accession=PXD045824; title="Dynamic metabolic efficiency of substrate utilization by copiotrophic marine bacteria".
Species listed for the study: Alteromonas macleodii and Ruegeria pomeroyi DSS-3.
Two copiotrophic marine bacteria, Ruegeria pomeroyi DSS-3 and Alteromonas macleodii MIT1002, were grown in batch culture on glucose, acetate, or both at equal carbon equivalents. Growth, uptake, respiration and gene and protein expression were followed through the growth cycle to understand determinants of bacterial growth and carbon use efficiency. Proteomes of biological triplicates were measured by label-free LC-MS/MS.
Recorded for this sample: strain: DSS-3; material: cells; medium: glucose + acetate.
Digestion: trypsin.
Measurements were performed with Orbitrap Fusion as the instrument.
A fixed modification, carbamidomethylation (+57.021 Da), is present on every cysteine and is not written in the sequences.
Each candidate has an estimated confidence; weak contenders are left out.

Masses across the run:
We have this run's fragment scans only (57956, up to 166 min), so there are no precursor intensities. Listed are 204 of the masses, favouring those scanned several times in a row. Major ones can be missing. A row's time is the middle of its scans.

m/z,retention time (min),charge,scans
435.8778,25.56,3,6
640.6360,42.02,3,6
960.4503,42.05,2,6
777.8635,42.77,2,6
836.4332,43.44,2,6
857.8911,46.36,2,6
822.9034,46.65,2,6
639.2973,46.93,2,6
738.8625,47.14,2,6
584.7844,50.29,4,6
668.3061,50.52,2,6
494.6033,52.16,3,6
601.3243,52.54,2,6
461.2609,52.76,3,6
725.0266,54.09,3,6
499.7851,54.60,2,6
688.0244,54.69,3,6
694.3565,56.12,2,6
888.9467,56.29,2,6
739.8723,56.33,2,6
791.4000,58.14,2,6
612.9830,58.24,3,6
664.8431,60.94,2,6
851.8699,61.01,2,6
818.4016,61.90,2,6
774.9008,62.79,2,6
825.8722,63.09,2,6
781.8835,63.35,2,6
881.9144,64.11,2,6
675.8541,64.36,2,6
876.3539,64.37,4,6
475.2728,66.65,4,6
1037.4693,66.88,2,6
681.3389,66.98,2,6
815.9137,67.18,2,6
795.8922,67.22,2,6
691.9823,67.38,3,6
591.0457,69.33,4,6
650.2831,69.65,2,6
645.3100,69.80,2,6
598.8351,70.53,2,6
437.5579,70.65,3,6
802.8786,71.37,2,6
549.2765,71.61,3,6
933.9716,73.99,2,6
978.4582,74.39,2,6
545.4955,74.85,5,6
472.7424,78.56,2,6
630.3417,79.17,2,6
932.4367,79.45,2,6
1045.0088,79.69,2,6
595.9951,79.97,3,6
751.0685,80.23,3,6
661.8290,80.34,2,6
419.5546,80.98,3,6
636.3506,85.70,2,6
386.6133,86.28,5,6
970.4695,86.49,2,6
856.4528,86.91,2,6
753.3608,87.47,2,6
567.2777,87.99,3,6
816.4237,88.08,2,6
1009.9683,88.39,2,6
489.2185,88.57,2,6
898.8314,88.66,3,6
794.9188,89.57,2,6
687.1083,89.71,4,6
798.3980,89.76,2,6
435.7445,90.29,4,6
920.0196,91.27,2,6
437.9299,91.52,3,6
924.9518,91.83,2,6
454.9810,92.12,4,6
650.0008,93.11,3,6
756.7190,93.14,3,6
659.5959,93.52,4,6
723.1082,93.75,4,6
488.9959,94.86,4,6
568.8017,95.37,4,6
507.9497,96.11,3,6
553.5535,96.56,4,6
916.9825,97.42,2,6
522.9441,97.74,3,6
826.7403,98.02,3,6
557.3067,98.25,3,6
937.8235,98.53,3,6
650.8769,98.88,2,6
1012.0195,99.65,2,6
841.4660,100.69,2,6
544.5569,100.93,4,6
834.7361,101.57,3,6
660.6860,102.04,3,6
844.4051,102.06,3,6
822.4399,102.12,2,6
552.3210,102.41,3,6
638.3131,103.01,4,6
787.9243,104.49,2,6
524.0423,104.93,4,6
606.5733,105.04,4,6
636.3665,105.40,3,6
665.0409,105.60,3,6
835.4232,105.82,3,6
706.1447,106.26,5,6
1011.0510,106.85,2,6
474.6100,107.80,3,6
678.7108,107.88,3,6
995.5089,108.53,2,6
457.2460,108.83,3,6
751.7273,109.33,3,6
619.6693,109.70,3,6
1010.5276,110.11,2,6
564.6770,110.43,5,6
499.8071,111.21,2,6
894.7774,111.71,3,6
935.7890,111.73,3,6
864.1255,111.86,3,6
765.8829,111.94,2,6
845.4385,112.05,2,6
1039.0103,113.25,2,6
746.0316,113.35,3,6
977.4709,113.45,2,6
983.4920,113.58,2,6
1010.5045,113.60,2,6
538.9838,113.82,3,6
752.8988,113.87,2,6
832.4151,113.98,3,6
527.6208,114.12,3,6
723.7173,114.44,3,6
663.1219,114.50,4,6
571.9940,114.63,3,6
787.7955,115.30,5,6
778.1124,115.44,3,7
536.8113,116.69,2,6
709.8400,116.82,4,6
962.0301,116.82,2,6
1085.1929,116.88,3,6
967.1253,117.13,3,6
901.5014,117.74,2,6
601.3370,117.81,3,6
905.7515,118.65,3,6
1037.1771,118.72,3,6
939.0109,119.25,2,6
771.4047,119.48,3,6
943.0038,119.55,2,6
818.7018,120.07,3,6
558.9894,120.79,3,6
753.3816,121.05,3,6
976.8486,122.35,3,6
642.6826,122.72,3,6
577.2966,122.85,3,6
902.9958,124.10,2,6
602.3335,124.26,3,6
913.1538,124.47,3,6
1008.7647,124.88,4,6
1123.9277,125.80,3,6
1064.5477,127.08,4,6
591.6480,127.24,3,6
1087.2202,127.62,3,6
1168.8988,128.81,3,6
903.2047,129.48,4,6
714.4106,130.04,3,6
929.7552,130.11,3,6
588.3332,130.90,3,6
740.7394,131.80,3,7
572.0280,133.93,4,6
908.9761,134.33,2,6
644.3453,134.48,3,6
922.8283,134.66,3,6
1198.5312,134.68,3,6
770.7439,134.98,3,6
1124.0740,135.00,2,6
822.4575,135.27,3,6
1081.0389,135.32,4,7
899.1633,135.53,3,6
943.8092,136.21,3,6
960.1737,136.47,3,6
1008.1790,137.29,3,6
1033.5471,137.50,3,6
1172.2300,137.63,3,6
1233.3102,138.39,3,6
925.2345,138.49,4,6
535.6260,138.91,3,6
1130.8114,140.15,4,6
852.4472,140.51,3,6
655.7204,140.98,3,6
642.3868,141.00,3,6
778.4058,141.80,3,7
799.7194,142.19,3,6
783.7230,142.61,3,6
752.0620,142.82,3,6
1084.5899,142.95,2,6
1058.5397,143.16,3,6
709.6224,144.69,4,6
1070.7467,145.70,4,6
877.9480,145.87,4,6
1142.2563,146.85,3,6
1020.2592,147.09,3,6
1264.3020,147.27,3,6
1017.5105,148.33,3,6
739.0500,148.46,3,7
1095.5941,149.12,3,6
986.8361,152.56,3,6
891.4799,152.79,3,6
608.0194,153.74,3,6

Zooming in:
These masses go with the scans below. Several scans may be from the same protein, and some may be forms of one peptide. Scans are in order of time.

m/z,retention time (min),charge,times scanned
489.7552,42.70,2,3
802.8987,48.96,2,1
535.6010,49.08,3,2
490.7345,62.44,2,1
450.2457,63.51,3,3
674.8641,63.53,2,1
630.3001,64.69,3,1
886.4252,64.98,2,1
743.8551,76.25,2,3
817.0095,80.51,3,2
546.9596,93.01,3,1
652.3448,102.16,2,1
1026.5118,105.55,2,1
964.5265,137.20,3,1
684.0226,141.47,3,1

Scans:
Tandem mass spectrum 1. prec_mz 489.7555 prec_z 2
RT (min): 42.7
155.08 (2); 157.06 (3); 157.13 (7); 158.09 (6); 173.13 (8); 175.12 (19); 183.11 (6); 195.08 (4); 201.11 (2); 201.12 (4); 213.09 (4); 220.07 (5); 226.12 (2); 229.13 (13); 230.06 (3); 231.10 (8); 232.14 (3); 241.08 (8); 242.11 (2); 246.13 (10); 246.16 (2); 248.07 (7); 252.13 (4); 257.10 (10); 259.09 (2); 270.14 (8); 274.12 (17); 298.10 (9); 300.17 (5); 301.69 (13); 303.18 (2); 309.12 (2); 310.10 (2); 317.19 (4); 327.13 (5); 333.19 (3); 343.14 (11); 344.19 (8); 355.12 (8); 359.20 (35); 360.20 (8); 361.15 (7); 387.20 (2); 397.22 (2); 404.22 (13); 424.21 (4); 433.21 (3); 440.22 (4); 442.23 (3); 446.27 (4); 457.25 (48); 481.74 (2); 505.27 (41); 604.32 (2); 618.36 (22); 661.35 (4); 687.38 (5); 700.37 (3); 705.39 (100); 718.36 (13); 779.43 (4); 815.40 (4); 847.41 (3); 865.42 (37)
Fragment matches: 175.12 -> y1 | 246.16 -> y2 | 317.19 -> y3 | 404.22 -> y4 | 505.27 -> y5 | 618.36 -> y6 | 705.39 -> y7 | 865.42 -> y8 | 433.21 -> y8++ | 274.12 -> b2 | 361.15 -> b3 | 158.09 -> y1-NH3 | 229.13 -> y2-NH3 | 300.17 -> y3-NH3 | 387.20 -> y4-NH3 | 687.38 -> y7-H2O | 344.19 -> y7-H2O++ | 847.41 -> y8-H2O | 424.21 -> y8-H2O++ | 343.14 -> b3-H2O | 246.13 -> a2 | 173.13 -> internal SI-CO | 183.11 -> internal SI-H2O | 201.12 -> internal SI | 220.07 -> internal CS-CO | 230.06 -> internal CS-H2O | 248.07 -> internal CS
Suggested sequence: ICSITSAAR - 99%
Source protein: DUF374 domain-containing protein (SPO0729, Q5LVH2)
Probable co-eluting peptide: EEGGFPGAGR, charge 2, m/z 488.73; its peaks: 232.14 -> y2 | 259.09 -> b2 | 303.18 -> y3 | 360.20 -> y4 | 457.25 -> y5 | 604.32 -> y6 | 718.36 -> y8

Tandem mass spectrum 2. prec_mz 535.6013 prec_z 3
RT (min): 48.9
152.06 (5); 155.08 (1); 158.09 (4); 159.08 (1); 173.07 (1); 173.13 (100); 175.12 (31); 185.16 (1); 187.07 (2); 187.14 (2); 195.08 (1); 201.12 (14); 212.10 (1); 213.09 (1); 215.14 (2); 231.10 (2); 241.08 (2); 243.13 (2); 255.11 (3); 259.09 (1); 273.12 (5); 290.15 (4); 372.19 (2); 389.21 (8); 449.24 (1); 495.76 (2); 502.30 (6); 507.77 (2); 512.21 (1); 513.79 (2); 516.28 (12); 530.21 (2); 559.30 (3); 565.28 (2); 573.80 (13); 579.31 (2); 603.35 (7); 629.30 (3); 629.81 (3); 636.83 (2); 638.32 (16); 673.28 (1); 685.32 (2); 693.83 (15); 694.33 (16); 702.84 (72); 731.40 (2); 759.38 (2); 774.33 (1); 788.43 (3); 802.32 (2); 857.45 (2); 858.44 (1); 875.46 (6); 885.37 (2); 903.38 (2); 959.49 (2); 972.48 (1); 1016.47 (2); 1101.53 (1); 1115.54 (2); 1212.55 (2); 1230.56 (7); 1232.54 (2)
Fragment matches: 175.12 -> y1 | 290.15 -> y2 | 389.21 -> y3 | 502.30 -> y4 | 603.35 -> y5 | 731.40 -> y6 | 788.43 -> y7 | 875.46 -> y8 | 516.28 -> y9++ | 573.80 -> y10++ | 638.32 -> y11++ | 702.84 -> y12++ | 759.38 -> y13++ | 201.12 -> b2 | 158.09 -> y1-NH3 | 273.12 -> y2-NH3 | 372.19 -> y3-NH3 | 857.45 -> y8-H2O | 507.77 -> y9-NH3++ | 565.28 -> y10-NH3++ | 693.83 -> y12-H2O++ | 173.13 -> a2 | 187.14 -> internal TL-CO | 215.14 -> internal TL | 231.10 -> internal EE-CO | 241.08 -> internal EE-H2O | 243.13 -> internal IE | 259.09 -> internal EE | 694.33 -> y12-H2O++ isotope
Suggested sequence: SIEEDRSGQTLVDR - 99%
Source protein: Molybdenum cofactor biosynthesis protein B (SPO0291, Q5LX71)

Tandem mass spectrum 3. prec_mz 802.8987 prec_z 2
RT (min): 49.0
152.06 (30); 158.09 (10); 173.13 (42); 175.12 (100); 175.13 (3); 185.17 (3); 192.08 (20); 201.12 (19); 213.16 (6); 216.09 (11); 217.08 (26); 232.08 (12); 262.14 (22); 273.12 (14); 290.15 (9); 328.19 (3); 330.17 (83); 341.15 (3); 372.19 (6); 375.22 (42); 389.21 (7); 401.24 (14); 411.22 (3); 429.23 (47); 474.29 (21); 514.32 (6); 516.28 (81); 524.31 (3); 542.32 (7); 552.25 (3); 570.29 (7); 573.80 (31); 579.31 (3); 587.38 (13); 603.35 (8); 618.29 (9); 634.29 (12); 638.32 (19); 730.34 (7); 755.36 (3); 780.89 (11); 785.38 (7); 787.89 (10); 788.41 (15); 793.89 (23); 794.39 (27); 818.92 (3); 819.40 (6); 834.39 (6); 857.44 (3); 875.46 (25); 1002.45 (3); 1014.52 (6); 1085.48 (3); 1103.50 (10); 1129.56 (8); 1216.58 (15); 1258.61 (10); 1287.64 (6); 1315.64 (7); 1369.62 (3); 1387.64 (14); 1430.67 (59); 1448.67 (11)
The same neutral mass as scan 2, at another charge and at about the same time. The peaks in common include that scan's y1, y2, y3, y5, y8, y9++, y10++ and y11++.
Fragment matches: 175.12 -> y1 | 290.15 -> y2 | 389.21 -> y3 | 603.35 -> y5 | 875.46 -> y8 | 516.28 -> y9++ | 573.80 -> y10++ | 638.32 -> y11++ | 201.12 -> b2 | 330.17 -> b3 | 730.34 -> b6 | 1002.45 -> b9 | 1103.50 -> b10 | 552.25 -> b10++ | 1216.58 -> b11 | 1315.64 -> b12 | 1430.67 -> b13 | 158.09 -> y1-NH3 | 273.12 -> y2-NH3 | 372.19 -> y3-NH3 | 857.44 -> y8-H2O | 1014.52 -> y9-NH3 | 1129.56 -> y10-NH3 | 1258.61 -> y11-NH3 | 1387.64 -> y12-NH3 | 1085.48 -> b10-H2O | 173.13 -> a2 | 793.89 -> precursor-H2O++ | 794.39 -> precursor-NH3++ | 185.17 -> internal LV-CO | 213.16 -> internal LV | 328.19 -> internal LVD | 429.23 -> internal TLVD
Suggested sequence: SIEEDRSGQTLVDR - 99%
Source protein: Molybdenum cofactor biosynthesis protein B (SPO0291, Q5LX71)

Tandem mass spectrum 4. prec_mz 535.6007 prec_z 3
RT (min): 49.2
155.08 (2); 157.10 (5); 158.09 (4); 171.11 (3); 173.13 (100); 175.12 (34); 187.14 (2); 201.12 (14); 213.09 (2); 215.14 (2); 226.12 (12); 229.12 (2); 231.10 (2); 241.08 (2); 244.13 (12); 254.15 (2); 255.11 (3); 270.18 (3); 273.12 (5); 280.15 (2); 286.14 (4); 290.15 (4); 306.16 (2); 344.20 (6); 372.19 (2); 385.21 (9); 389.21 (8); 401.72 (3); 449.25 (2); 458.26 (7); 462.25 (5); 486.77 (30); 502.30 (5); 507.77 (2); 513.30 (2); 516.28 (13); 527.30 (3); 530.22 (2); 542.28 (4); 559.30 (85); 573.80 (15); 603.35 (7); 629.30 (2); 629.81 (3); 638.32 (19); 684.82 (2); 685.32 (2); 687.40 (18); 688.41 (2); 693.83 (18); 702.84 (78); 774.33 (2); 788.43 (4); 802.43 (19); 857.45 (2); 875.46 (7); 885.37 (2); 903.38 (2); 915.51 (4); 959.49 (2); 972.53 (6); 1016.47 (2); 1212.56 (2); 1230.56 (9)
The same precursor as scan 2 and at about the same time. The peaks in common include scan 2's y4, y5, y7, y8, y9++, y10++, y11++ and y12++.
Fragment matches: 175.12 -> y1 | 290.15 -> y2 | 389.21 -> y3 | 502.30 -> y4 | 603.35 -> y5 | 788.43 -> y7 | 875.46 -> y8 | 516.28 -> y9++ | 573.80 -> y10++ | 638.32 -> y11++ | 702.84 -> y12++ | 201.12 -> b2 | 158.09 -> y1-NH3 | 273.12 -> y2-NH3 | 372.19 -> y3-NH3 | 857.45 -> y8-H2O | 507.77 -> y9-NH3++ | 629.81 -> y11-NH3++ | 693.83 -> y12-H2O++ | 173.13 -> a2 | 187.14 -> internal TL-CO | 215.14 -> internal TL | 530.22 -> internal EEDR
Suggested sequence: SIEEDRSGQTLVDR - 99%
Source protein: Molybdenum cofactor biosynthesis protein B (SPO0291, Q5LX71)
Probable co-eluting peptide: VGLDKPGVMR, charge 2, m/z 536.30; its peaks: 157.10 -> b2 | 270.18 -> b3 | 306.16 -> y2 | 385.21 -> b4 | 462.25 -> y4 | 513.30 -> b5 | 559.30 -> y5 | 687.40 -> y6 | 915.51 -> y8 | 972.53 -> y9

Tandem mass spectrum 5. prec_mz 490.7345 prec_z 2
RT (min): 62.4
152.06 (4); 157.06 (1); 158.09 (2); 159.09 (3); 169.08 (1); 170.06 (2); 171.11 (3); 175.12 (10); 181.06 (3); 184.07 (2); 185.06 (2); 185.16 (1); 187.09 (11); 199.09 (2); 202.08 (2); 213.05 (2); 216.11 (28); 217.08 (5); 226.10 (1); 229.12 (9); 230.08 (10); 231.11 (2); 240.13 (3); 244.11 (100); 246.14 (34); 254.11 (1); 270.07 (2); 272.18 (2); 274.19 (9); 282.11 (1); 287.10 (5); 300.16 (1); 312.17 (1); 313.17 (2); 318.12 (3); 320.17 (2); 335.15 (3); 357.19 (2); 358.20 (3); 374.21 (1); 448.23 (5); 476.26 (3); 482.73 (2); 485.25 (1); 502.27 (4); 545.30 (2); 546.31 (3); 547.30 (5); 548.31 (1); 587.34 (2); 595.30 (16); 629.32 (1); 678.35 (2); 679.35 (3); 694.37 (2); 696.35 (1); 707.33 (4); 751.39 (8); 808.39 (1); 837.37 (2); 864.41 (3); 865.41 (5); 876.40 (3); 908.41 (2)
Fragment matches: 175.12 -> y1 | 335.15 -> y2 | 448.23 -> y3 | 595.30 -> y4 | 694.37 -> y5 | 751.39 -> y6 | 230.08 -> b2 | 287.10 -> b3 | 158.09 -> y1-NH3 | 318.12 -> y2-NH3 | 213.05 -> b2-NH3 | 270.07 -> b3-NH3 | 202.08 -> a2
Suggested sequence: NDGVFLCR - 99%
Source protein: DUF374 domain-containing protein (SPO0729, Q5LVH2)

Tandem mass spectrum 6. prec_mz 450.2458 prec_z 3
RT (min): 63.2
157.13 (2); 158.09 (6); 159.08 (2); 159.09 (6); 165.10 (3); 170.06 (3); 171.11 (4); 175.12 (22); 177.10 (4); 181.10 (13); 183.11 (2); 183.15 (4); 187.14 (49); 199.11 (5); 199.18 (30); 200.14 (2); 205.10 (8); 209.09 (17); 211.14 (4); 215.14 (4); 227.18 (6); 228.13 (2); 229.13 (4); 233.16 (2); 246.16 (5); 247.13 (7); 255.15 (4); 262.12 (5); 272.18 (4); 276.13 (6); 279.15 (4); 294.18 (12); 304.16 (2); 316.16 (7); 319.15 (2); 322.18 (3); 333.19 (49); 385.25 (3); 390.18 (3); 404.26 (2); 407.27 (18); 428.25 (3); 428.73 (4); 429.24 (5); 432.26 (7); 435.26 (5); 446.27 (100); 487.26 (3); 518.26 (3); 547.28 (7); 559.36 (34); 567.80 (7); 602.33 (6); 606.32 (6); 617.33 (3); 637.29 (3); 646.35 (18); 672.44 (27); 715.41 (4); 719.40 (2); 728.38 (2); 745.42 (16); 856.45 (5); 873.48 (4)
Fragment matches: 432.26 -> y3 | 547.28 -> y4 | 646.35 -> y5 | 745.42 -> y6 | 873.48 -> y7 | 567.80 -> y10++ | 215.14 -> b2 | 856.45 -> y7-NH3 | 428.73 -> y7-NH3++ | 187.14 -> a2
Suggested sequence: TLGGFQVVDREK - 99%
Source protein: SapC protein, putative (SPO2717, Q5LPX9)
Probable co-eluting peptide: EPLIISAR, charge 2, m/z 449.77; its peaks: 175.12 -> y1 | 246.16 -> y2 | 333.19 -> y3 | 446.27 -> y4 | 559.36 -> y5 | 672.44 -> y6

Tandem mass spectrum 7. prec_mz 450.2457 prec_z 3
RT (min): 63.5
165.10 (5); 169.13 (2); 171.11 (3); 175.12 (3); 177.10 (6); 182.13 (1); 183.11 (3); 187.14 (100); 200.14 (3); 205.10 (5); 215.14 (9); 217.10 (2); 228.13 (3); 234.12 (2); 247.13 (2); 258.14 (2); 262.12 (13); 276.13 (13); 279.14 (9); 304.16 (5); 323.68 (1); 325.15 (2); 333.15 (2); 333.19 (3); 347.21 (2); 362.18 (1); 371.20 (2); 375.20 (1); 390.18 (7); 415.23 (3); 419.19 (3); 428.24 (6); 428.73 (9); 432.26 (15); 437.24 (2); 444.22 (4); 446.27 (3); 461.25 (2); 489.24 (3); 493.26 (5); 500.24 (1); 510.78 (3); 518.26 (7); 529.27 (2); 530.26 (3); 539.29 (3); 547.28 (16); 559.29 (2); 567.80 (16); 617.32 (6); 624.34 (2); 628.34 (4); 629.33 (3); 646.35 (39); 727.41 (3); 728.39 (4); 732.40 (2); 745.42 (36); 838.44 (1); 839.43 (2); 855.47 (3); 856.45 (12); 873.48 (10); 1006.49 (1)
Same precursor as scan 6 and at about the same time. Recurring here: that scan's b2, y3, y4, y5, y6, y7 and y10++.
Fragment matches: 432.26 -> y3 | 547.28 -> y4 | 646.35 -> y5 | 323.68 -> y5++ | 745.42 -> y6 | 873.48 -> y7 | 437.24 -> y7++ | 510.78 -> y8++ | 539.29 -> y9++ | 567.80 -> y10++ | 624.34 -> y11++ | 215.14 -> b2 | 258.14 -> y2-H2O | 415.23 -> y3-NH3 | 529.27 -> y4-H2O | 530.26 -> y4-NH3 | 628.34 -> y5-H2O | 629.33 -> y5-NH3 | 727.41 -> y6-H2O | 728.39 -> y6-NH3 | 855.47 -> y7-H2O | 856.45 -> y7-NH3 | 428.24 -> y7-H2O++ | 428.73 -> y7-NH3++ | 559.29 -> y10-NH3++ | 187.14 -> a2 | 171.11 -> internal LG | 177.10 -> internal GF-CO | 200.14 -> internal QV-CO | 205.10 -> internal GF | 228.13 -> internal QV | 262.12 -> internal GGF | 276.13 -> internal FQ | 333.15 -> internal GFQ | 371.20 -> internal VDR | 375.20 -> internal FQV | 390.18 -> internal GGFQ | 500.24 -> internal VDRE
Suggested sequence: TLGGFQVVDREK - 99%
Source protein: SapC protein, putative (SPO2717, Q5LPX9)

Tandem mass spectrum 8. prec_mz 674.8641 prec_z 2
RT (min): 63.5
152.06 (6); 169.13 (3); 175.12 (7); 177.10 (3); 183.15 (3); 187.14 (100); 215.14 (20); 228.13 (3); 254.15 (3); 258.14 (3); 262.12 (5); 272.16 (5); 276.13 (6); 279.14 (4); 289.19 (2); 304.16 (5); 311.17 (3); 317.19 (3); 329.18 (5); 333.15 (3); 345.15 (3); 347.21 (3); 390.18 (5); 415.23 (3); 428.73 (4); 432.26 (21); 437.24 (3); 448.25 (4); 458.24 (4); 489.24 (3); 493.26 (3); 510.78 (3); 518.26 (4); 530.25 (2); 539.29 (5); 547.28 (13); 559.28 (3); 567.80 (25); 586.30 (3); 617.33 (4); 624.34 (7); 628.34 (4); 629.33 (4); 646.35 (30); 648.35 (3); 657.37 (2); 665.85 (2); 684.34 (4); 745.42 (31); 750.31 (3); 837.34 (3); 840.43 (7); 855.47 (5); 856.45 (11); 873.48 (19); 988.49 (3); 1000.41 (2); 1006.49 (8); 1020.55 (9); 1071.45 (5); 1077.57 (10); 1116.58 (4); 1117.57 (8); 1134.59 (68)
The same neutral mass as scan 7, in a different charge state and at about the same time. Shared peaks include scan 7's y5, y6, y7, y7++, y8++, y9++, y10++ and y11++.
Fragment matches: 432.26 -> y3 | 547.28 -> y4 | 646.35 -> y5 | 745.42 -> y6 | 873.48 -> y7 | 437.24 -> y7++ | 1020.55 -> y8 | 510.78 -> y8++ | 1077.57 -> y9 | 539.29 -> y9++ | 1134.59 -> y10 | 567.80 -> y10++ | 624.34 -> y11++ | 215.14 -> b2 | 272.16 -> b3 | 329.18 -> b4 | 258.14 -> y2-H2O | 415.23 -> y3-NH3 | 530.25 -> y4-NH3 | 628.34 -> y5-H2O | 629.33 -> y5-NH3 | 855.47 -> y7-H2O | 856.45 -> y7-NH3 | 428.73 -> y7-NH3++ | 1116.58 -> y10-H2O | 1117.57 -> y10-NH3 | 559.28 -> y10-NH3++ | 254.15 -> b3-H2O | 311.17 -> b4-H2O | 458.24 -> b5-H2O | 586.30 -> b6-H2O | 187.14 -> a2 | 665.85 -> precursor-H2O++ | 228.13 -> internal QV | 262.12 -> internal GGF | 276.13 -> internal FQ | 333.15 -> internal GFQ | 390.18 -> internal GGFQ
Suggested sequence: TLGGFQVVDREK - 99%
Source protein: SapC protein, putative (SPO2717, Q5LPX9)

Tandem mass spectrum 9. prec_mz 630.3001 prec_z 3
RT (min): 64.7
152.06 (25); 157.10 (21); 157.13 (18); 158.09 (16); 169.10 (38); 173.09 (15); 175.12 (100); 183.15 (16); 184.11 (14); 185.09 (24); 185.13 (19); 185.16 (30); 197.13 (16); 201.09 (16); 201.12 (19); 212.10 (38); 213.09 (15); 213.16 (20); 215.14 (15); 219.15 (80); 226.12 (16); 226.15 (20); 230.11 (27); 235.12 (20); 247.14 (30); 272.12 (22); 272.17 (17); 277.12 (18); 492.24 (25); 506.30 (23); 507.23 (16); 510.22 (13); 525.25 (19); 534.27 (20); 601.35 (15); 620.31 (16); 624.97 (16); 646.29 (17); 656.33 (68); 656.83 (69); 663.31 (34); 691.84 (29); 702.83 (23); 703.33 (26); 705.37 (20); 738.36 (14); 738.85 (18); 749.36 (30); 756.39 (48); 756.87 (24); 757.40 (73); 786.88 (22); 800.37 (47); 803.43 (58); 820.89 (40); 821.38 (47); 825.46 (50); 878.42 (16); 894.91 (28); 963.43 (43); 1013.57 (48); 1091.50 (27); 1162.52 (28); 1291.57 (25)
Fragment matches: 175.12 -> y1 | 534.27 -> y4 | 663.31 -> y5 | 800.37 -> y6 | 963.43 -> y7 | 1091.50 -> y8 | 1162.52 -> y9 | 1291.57 -> y10 | 646.29 -> y10++ | 702.83 -> y11++ | 738.36 -> y12++ | 786.88 -> y13++ | 230.11 -> b2 | 158.09 -> y1-NH3 | 821.38 -> y14-H2O++ | 212.10 -> b2-H2O | 213.09 -> b2-NH3 | 703.33 -> y11++ isotope
Suggested sequence: QTSPALEAQYHEEMVR - 99%
Source protein: Transcriptional regulator, TetR family (SPOA0023, Q5LLJ5)

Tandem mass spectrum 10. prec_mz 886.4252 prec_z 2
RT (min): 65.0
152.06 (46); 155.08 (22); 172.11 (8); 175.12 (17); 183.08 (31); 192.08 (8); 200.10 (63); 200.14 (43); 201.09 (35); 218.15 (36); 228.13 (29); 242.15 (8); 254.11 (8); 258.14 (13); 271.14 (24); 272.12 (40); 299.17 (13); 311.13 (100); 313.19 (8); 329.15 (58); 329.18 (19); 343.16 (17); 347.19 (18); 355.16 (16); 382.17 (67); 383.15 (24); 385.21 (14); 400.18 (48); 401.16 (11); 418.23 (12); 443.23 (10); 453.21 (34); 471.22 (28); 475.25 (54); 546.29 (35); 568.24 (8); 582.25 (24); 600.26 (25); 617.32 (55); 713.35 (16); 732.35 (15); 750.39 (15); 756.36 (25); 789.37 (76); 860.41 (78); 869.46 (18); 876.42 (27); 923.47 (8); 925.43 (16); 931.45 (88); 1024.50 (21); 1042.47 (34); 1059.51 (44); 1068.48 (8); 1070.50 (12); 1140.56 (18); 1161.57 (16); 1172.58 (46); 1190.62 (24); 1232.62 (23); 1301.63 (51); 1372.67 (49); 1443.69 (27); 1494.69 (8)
Fragment matches: 218.15 -> y2 | 347.19 -> y3 | 418.23 -> y4 | 475.25 -> y5 | 546.29 -> y6 | 617.32 -> y7 | 732.35 -> y8 | 789.37 -> y9 | 860.41 -> y10 | 931.45 -> y11 | 1059.51 -> y12 | 1172.58 -> y13 | 1301.63 -> y14 | 1372.67 -> y15 | 1443.69 -> y16 | 201.09 -> b2 | 329.15 -> b3 | 400.18 -> b4 | 471.22 -> b5 | 600.26 -> b6 | 713.35 -> b7 | 200.14 -> y2-H2O | 329.18 -> y3-H2O | 1042.47 -> y12-NH3 | 183.08 -> b2-H2O | 311.13 -> b3-H2O | 382.17 -> b4-H2O | 383.15 -> b4-NH3 | 453.21 -> b5-H2O | 582.25 -> b6-H2O | 443.23 -> a5 | 172.11 -> internal AQ-CO | 200.10 -> internal AQ | 242.15 -> internal LQ | 254.11 -> internal AAE-H2O | 271.14 -> internal AQA | 272.12 -> internal AAE | 313.19 -> internal LQA | 385.21 -> internal AAEL
Suggested sequence: EAQAAELQAAGDAAGAEAK - 99%
Source protein: Glycine betaine/proline ABC transporter, permease protein, putative (SPOA0233, Q5LKZ6)

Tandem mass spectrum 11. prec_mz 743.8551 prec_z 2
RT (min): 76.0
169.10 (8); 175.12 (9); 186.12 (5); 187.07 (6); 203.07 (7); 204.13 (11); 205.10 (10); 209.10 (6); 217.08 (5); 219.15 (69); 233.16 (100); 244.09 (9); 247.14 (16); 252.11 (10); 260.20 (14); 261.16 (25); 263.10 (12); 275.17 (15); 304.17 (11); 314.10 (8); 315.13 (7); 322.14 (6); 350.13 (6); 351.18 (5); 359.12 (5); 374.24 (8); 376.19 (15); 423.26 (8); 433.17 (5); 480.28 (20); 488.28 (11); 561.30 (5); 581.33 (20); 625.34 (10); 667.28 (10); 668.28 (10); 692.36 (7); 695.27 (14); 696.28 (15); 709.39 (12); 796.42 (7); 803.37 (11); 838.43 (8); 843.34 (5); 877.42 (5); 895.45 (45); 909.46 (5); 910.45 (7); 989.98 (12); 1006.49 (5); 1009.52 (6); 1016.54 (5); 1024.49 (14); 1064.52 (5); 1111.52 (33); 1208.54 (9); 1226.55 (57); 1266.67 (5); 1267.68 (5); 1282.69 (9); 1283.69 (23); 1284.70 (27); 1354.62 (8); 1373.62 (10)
Fragment matches: 260.20 -> y2 | 423.26 -> y3 | 480.28 -> y4 | 581.33 -> y5 | 709.39 -> y6 | 838.43 -> y7 | 895.45 -> y8 | 1024.49 -> y9 | 1111.52 -> y10 | 1226.55 -> y11 | 1373.62 -> y12 | 261.16 -> b2 | 376.19 -> b3 | 692.36 -> y6-NH3 | 1006.49 -> y9-H2O | 1208.54 -> y11-H2O | 233.16 -> a2 | 187.07 -> internal EG | 203.07 -> internal DS | 217.08 -> internal SE | 263.10 -> internal FD | 315.13 -> internal GEQ | 322.14 -> internal TGY | 350.13 -> internal FDS
Suggested sequence: LFDSEGEQTGYLK - 99%
Source protein: SapC protein, putative (SPO2717, Q5LPX9)

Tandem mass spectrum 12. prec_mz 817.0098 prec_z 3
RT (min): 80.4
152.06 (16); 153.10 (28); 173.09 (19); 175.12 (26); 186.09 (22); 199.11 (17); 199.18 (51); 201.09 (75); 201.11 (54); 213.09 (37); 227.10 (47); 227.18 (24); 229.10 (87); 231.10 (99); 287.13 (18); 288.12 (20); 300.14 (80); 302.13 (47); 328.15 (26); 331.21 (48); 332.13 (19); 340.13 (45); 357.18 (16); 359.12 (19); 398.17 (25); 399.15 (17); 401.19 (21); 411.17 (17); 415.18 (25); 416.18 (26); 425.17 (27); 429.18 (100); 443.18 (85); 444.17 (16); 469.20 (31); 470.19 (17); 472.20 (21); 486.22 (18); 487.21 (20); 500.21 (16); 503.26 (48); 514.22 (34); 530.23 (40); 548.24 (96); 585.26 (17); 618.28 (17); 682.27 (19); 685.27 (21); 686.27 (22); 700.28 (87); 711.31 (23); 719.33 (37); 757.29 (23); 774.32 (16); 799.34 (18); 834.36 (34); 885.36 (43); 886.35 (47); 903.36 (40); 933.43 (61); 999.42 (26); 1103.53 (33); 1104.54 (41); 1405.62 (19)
Fragment matches: 548.24 -> y5 | 186.09 -> b2 | 287.13 -> b3 | 416.18 -> b4 | 487.21 -> b5 | 903.36 -> b9 | 231.10 -> y2-H2O | 302.13 -> y3-H2O | 530.23 -> y5-H2O | 398.17 -> b4-H2O | 399.15 -> b4-NH3 | 469.20 -> b5-H2O | 470.19 -> b5-NH3 | 685.27 -> b7-H2O | 686.27 -> b7-NH3 | 757.29 -> b8-NH3 | 885.36 -> b9-H2O | 886.35 -> b9-NH3 | 288.12 -> internal EAS | 300.14 -> internal PMA | 328.15 -> internal PET | 332.13 -> internal MAE | 357.18 -> internal AADV | 415.18 -> internal DVAE | 429.18 -> internal AEPM | 443.18 -> internal PETD | 514.22 -> internal PETDA
Suggested sequence: ANTEASEAEPETDAADVAEPMAET - 90%
Source protein: SapC protein, putative (SPO2717, Q5LPX9)

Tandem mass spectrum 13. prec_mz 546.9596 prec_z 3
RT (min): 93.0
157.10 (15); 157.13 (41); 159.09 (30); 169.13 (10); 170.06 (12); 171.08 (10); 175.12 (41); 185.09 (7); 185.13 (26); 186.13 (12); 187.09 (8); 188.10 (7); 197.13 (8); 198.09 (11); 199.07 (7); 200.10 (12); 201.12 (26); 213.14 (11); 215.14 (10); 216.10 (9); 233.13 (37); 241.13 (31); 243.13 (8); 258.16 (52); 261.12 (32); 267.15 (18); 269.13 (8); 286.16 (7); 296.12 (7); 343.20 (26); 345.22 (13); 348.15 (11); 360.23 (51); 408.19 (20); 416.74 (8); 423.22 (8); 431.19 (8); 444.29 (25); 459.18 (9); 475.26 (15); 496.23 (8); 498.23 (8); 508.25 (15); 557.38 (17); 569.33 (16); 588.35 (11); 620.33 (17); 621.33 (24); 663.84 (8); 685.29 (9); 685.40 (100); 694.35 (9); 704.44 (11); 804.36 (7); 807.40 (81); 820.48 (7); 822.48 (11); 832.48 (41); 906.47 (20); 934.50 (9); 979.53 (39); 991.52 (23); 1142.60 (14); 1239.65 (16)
Fragment matches: 175.12 -> y1 | 360.23 -> y3 | 475.26 -> y4 | 588.35 -> y5 | 685.40 -> y6 | 343.20 -> y6++ | 416.74 -> y7++ | 979.53 -> y8 | 1142.60 -> y9 | 1239.65 -> y10 | 620.33 -> y10++ | 663.84 -> y11++ | 185.13 -> b2 | 807.40 -> b7 | 157.13 -> a2 | 157.10 -> internal SP-CO | 185.09 -> internal SP | 188.10 -> internal QS-CO | 198.09 -> internal QS-H2O | 200.10 -> internal AQ | 216.10 -> internal QS | 233.13 -> internal PY-CO | 261.12 -> internal PY | 348.15 -> internal SPY | 408.19 -> internal PYF
Suggested sequence: LAQSPYFFPLDKGR - 99%
Source protein: DUF374 domain-containing protein (SPO0729, Q5LVH2)

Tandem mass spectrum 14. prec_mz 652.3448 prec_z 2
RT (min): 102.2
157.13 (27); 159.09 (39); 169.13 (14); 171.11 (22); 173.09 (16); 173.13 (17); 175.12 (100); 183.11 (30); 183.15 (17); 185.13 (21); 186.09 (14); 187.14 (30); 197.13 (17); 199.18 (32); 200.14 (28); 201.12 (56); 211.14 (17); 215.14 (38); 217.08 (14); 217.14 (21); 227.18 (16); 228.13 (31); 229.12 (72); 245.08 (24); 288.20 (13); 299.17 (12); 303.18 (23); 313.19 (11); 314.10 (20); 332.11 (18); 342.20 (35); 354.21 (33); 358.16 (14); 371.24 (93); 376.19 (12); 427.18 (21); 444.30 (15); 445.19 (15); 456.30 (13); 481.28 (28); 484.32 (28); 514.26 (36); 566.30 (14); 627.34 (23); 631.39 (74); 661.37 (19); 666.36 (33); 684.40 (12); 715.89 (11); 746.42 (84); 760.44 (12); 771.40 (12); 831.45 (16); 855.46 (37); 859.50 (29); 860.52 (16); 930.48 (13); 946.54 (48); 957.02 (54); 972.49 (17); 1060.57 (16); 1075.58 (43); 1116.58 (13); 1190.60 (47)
Fragment matches: 175.12 -> y1 | 371.24 -> y3 | 484.32 -> y4 | 631.39 -> y5 | 746.42 -> y6 | 859.50 -> y7 | 946.54 -> y8 | 1075.58 -> y9 | 1190.60 -> y10 | 229.12 -> b2 | 358.16 -> b3 | 445.19 -> b4 | 354.21 -> y3-NH3 | 427.18 -> b4-H2O | 201.12 -> a2 | 169.13 -> internal PV-CO | 183.15 -> internal IP-CO | 197.13 -> internal PV | 211.14 -> internal IP | 217.08 -> internal ES | 245.08 -> internal DE | 314.10 -> internal DES-H2O | 332.11 -> internal DES | 376.19 -> internal LDF
Suggested sequence: IDESLDFIPVR - 90%
Source protein: Molybdenum cofactor biosynthesis protein B (SPO0291, Q5LX71)

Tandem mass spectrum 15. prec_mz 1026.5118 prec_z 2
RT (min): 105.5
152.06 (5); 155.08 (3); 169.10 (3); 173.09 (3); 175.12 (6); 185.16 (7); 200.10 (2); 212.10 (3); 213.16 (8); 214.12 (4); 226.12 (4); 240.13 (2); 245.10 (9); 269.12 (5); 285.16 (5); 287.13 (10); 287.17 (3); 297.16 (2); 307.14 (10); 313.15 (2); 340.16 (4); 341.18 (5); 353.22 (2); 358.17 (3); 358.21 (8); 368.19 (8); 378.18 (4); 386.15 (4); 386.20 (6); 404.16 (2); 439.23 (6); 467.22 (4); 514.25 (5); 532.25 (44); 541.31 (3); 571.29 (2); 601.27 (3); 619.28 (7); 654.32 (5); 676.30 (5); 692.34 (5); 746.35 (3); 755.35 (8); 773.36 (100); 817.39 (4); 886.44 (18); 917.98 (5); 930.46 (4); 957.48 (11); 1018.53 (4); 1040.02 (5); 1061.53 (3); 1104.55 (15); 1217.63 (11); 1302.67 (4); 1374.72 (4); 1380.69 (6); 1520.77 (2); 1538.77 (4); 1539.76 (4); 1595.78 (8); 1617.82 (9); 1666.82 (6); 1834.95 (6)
Fragment matches: 307.14 -> y2 | 378.18 -> y3 | 532.25 -> y5 | 619.28 -> y6 | 676.30 -> y7 | 773.36 -> y8 | 886.44 -> y9 | 957.48 -> y10 | 1104.55 -> y11 | 1217.63 -> y12 | 1380.69 -> y13 | 1538.77 -> y15 | 1595.78 -> y16 | 1666.82 -> y17 | 173.09 -> b2 | 287.13 -> b4 | 386.20 -> b5 | 571.29 -> b8 | 1520.77 -> b17 | 1617.82 -> b18 | 601.27 -> y6-H2O | 755.35 -> y8-H2O | 155.08 -> b2-H2O | 212.10 -> b3-H2O | 269.12 -> b4-H2O | 368.19 -> b5-H2O | 439.23 -> b6-H2O | 654.32 -> b9-H2O | 930.46 -> b11-H2O | 358.21 -> a5 | 214.12 -> internal GGV | 226.12 -> internal PGA | 285.16 -> internal GGVA | 313.15 -> internal SPGA | 386.15 -> internal PGAC | 467.22 -> internal PGSPGA | 1539.76 -> y15 isotope
Suggested sequence: ATGGVAGGTYLFALPGSPGACK - 99%
Source protein: Molybdenum cofactor biosynthesis protein B (SPO0291, Q5LX71)

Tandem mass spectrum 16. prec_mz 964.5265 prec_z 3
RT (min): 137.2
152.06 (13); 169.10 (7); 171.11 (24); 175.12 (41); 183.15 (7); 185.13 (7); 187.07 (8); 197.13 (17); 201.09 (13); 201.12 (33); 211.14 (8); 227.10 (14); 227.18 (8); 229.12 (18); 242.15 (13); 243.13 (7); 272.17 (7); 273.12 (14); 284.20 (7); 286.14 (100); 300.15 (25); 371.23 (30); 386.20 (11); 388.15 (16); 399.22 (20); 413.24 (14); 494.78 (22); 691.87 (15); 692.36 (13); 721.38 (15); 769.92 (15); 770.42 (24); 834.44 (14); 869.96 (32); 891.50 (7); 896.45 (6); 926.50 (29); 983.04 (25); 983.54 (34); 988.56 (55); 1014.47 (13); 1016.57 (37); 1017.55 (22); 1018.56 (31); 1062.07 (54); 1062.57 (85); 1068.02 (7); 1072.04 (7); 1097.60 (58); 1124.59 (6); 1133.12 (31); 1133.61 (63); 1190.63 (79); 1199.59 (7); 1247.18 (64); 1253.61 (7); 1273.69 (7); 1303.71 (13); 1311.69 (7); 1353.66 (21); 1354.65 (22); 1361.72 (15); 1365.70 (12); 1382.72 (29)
Fragment matches: 175.12 -> y1 | 1016.57 -> y9 | 1382.72 -> y13 | 691.87 -> y13++ | 769.92 -> y14++ | 834.44 -> y15++ | 869.96 -> y16++ | 926.50 -> y17++ | 983.04 -> y18++ | 1018.56 -> y19++ | 1062.07 -> y20++ | 1097.60 -> y21++ | 1133.12 -> y22++ | 1190.63 -> y23++ | 1247.18 -> y24++ | 1303.71 -> y25++ | 171.11 -> b2 | 286.14 -> b3 | 399.22 -> b4 | 1365.70 -> y13-NH3 | 1124.59 -> y22-NH3++ | 371.23 -> a4 | 185.13 -> internal AL | 187.07 -> internal AD | 201.09 -> internal AE | 201.12 -> internal SL | 227.18 -> internal IL | 229.12 -> internal DI | 300.15 -> internal ADI | 413.24 -> internal ADIL | 770.42 -> y14++ isotope | 983.54 -> y18++ isotope | 1062.57 -> y20++ isotope | 1133.61 -> y22++ isotope
Suggested sequence: VADILDAASALLAERPPGDLNTSLIAER - 90%
Source protein: Transcriptional regulator, TetR family (SPOA0023, Q5LLJ5)
Probable co-eluting peptide: SGGAILGESSDALELSEGDLPPVIYFPR, charge 3, m/z 963.82; its peaks: 273.12 -> b4 | 386.20 -> b5 | 988.56 -> y8 | 1273.69 -> y11

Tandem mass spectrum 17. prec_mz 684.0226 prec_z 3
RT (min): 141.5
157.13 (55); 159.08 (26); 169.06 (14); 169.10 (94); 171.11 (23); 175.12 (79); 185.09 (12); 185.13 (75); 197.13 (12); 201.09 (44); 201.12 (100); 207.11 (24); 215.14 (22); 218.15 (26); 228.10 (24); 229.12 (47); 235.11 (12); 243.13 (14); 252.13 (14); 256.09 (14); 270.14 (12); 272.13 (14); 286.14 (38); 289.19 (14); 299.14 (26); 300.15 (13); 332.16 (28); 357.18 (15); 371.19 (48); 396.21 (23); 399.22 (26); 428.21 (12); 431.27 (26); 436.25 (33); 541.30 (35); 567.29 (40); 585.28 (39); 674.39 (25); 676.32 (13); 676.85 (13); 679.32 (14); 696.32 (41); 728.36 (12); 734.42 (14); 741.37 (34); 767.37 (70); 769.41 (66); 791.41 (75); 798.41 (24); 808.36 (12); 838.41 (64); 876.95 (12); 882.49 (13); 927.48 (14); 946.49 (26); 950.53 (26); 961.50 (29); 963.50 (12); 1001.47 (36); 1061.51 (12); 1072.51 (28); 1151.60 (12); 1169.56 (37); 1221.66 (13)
Fragment matches: 175.12 -> y1 | 676.85 -> y12++ | 741.37 -> y13++ | 961.50 -> y17++ | 371.19 -> b3
Suggested sequence: QLETPEATSTHVPIPHHR - 30%; another sequence or form - 70%
Source protein: DUF932 domain-containing protein (SPO1223, Q5LU35), if the peptide is right
Probable co-eluting peptide: LAADLGIDIPAYAAEMFAAK, charge 3, m/z 684.36; its peaks: 185.13 -> b2 | 218.15 -> y2 | 289.19 -> y3 | 436.25 -> y4 | 541.30 -> b6 | 567.29 -> y5 | 767.37 -> y7 | 769.41 -> b8 | 838.41 -> y8 | 882.49 -> b9 | 1001.47 -> y9 | 1072.51 -> y10 | 1169.56 -> y11

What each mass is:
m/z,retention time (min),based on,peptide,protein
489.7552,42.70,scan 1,ICSITSAAR,DUF374 domain-containing protein (Q5LVH2)
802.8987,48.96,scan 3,SIEEDRSGQTLVDR,Molybdenum cofactor biosynthesis protein B (Q5LX71)
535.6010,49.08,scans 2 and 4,SIEEDRSGQTLVDR,Molybdenum cofactor biosynthesis protein B (Q5LX71)
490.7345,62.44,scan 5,NDGVFLCR,DUF374 domain-containing protein (Q5LVH2)
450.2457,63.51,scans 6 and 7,TLGGFQVVDREK,"SapC protein, putative (Q5LPX9)"
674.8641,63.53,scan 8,TLGGFQVVDREK,"SapC protein, putative (Q5LPX9)"
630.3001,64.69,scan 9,QTSPALEAQYHEEMVR,"Transcriptional regulator, TetR family (Q5LLJ5)"
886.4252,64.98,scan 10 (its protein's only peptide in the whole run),EAQAAELQAAGDAAGAEAK,"Glycine betaine/proline ABC transporter, permease protein, putative (Q5LKZ6) (rests on one peptide)"
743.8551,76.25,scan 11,LFDSEGEQTGYLK,"SapC protein, putative (Q5LPX9)"
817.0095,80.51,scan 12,ANTEASEAEPETDAADVAEPMAET,"SapC protein, putative (Q5LPX9)"
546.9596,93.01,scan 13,LAQSPYFFPLDKGR,DUF374 domain-containing protein (Q5LVH2)
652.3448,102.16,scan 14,IDESLDFIPVR,Molybdenum cofactor biosynthesis protein B (Q5LX71)
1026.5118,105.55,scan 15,ATGGVAGGTYLFALPGSPGACK,Molybdenum cofactor biosynthesis protein B (Q5LX71)
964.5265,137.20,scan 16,VADILDAASALLAERPPGDLNTSLIAER,"Transcriptional regulator, TetR family (Q5LLJ5)"
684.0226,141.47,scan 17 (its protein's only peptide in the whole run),QLETPEATSTHVPIPHHR (only a guess),"DUF932 domain-containing protein (Q5LU35), if the peptide is right (rests on one peptide)"

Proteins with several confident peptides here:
- Scans 1, 5 and 13: 3 peptides of DUF374 domain-containing protein (SPO0729, Q5LVH2). These scans cover residues 61-83 and 181-188 of its 233 residues.
- Scans 2, 3, 4, 14 and 15: 3 peptides of Molybdenum cofactor biosynthesis protein B (SPO0291, Q5LX71). These scans cover residues 4-14, 25-38 and 125-146 of its 180 residues.
- Scans 6, 7, 8, 11 and 12: 3 peptides of SapC protein, putative (SPO2717, Q5LPX9). These scans cover residues 131-143, 188-199 and 237-260 of its 260 residues.
- Scans 9 and 16: 2 peptides of Transcriptional regulator, TetR family (SPOA0023, Q5LLJ5). These scans cover residues 25-52 and 185-200 of its 218 residues.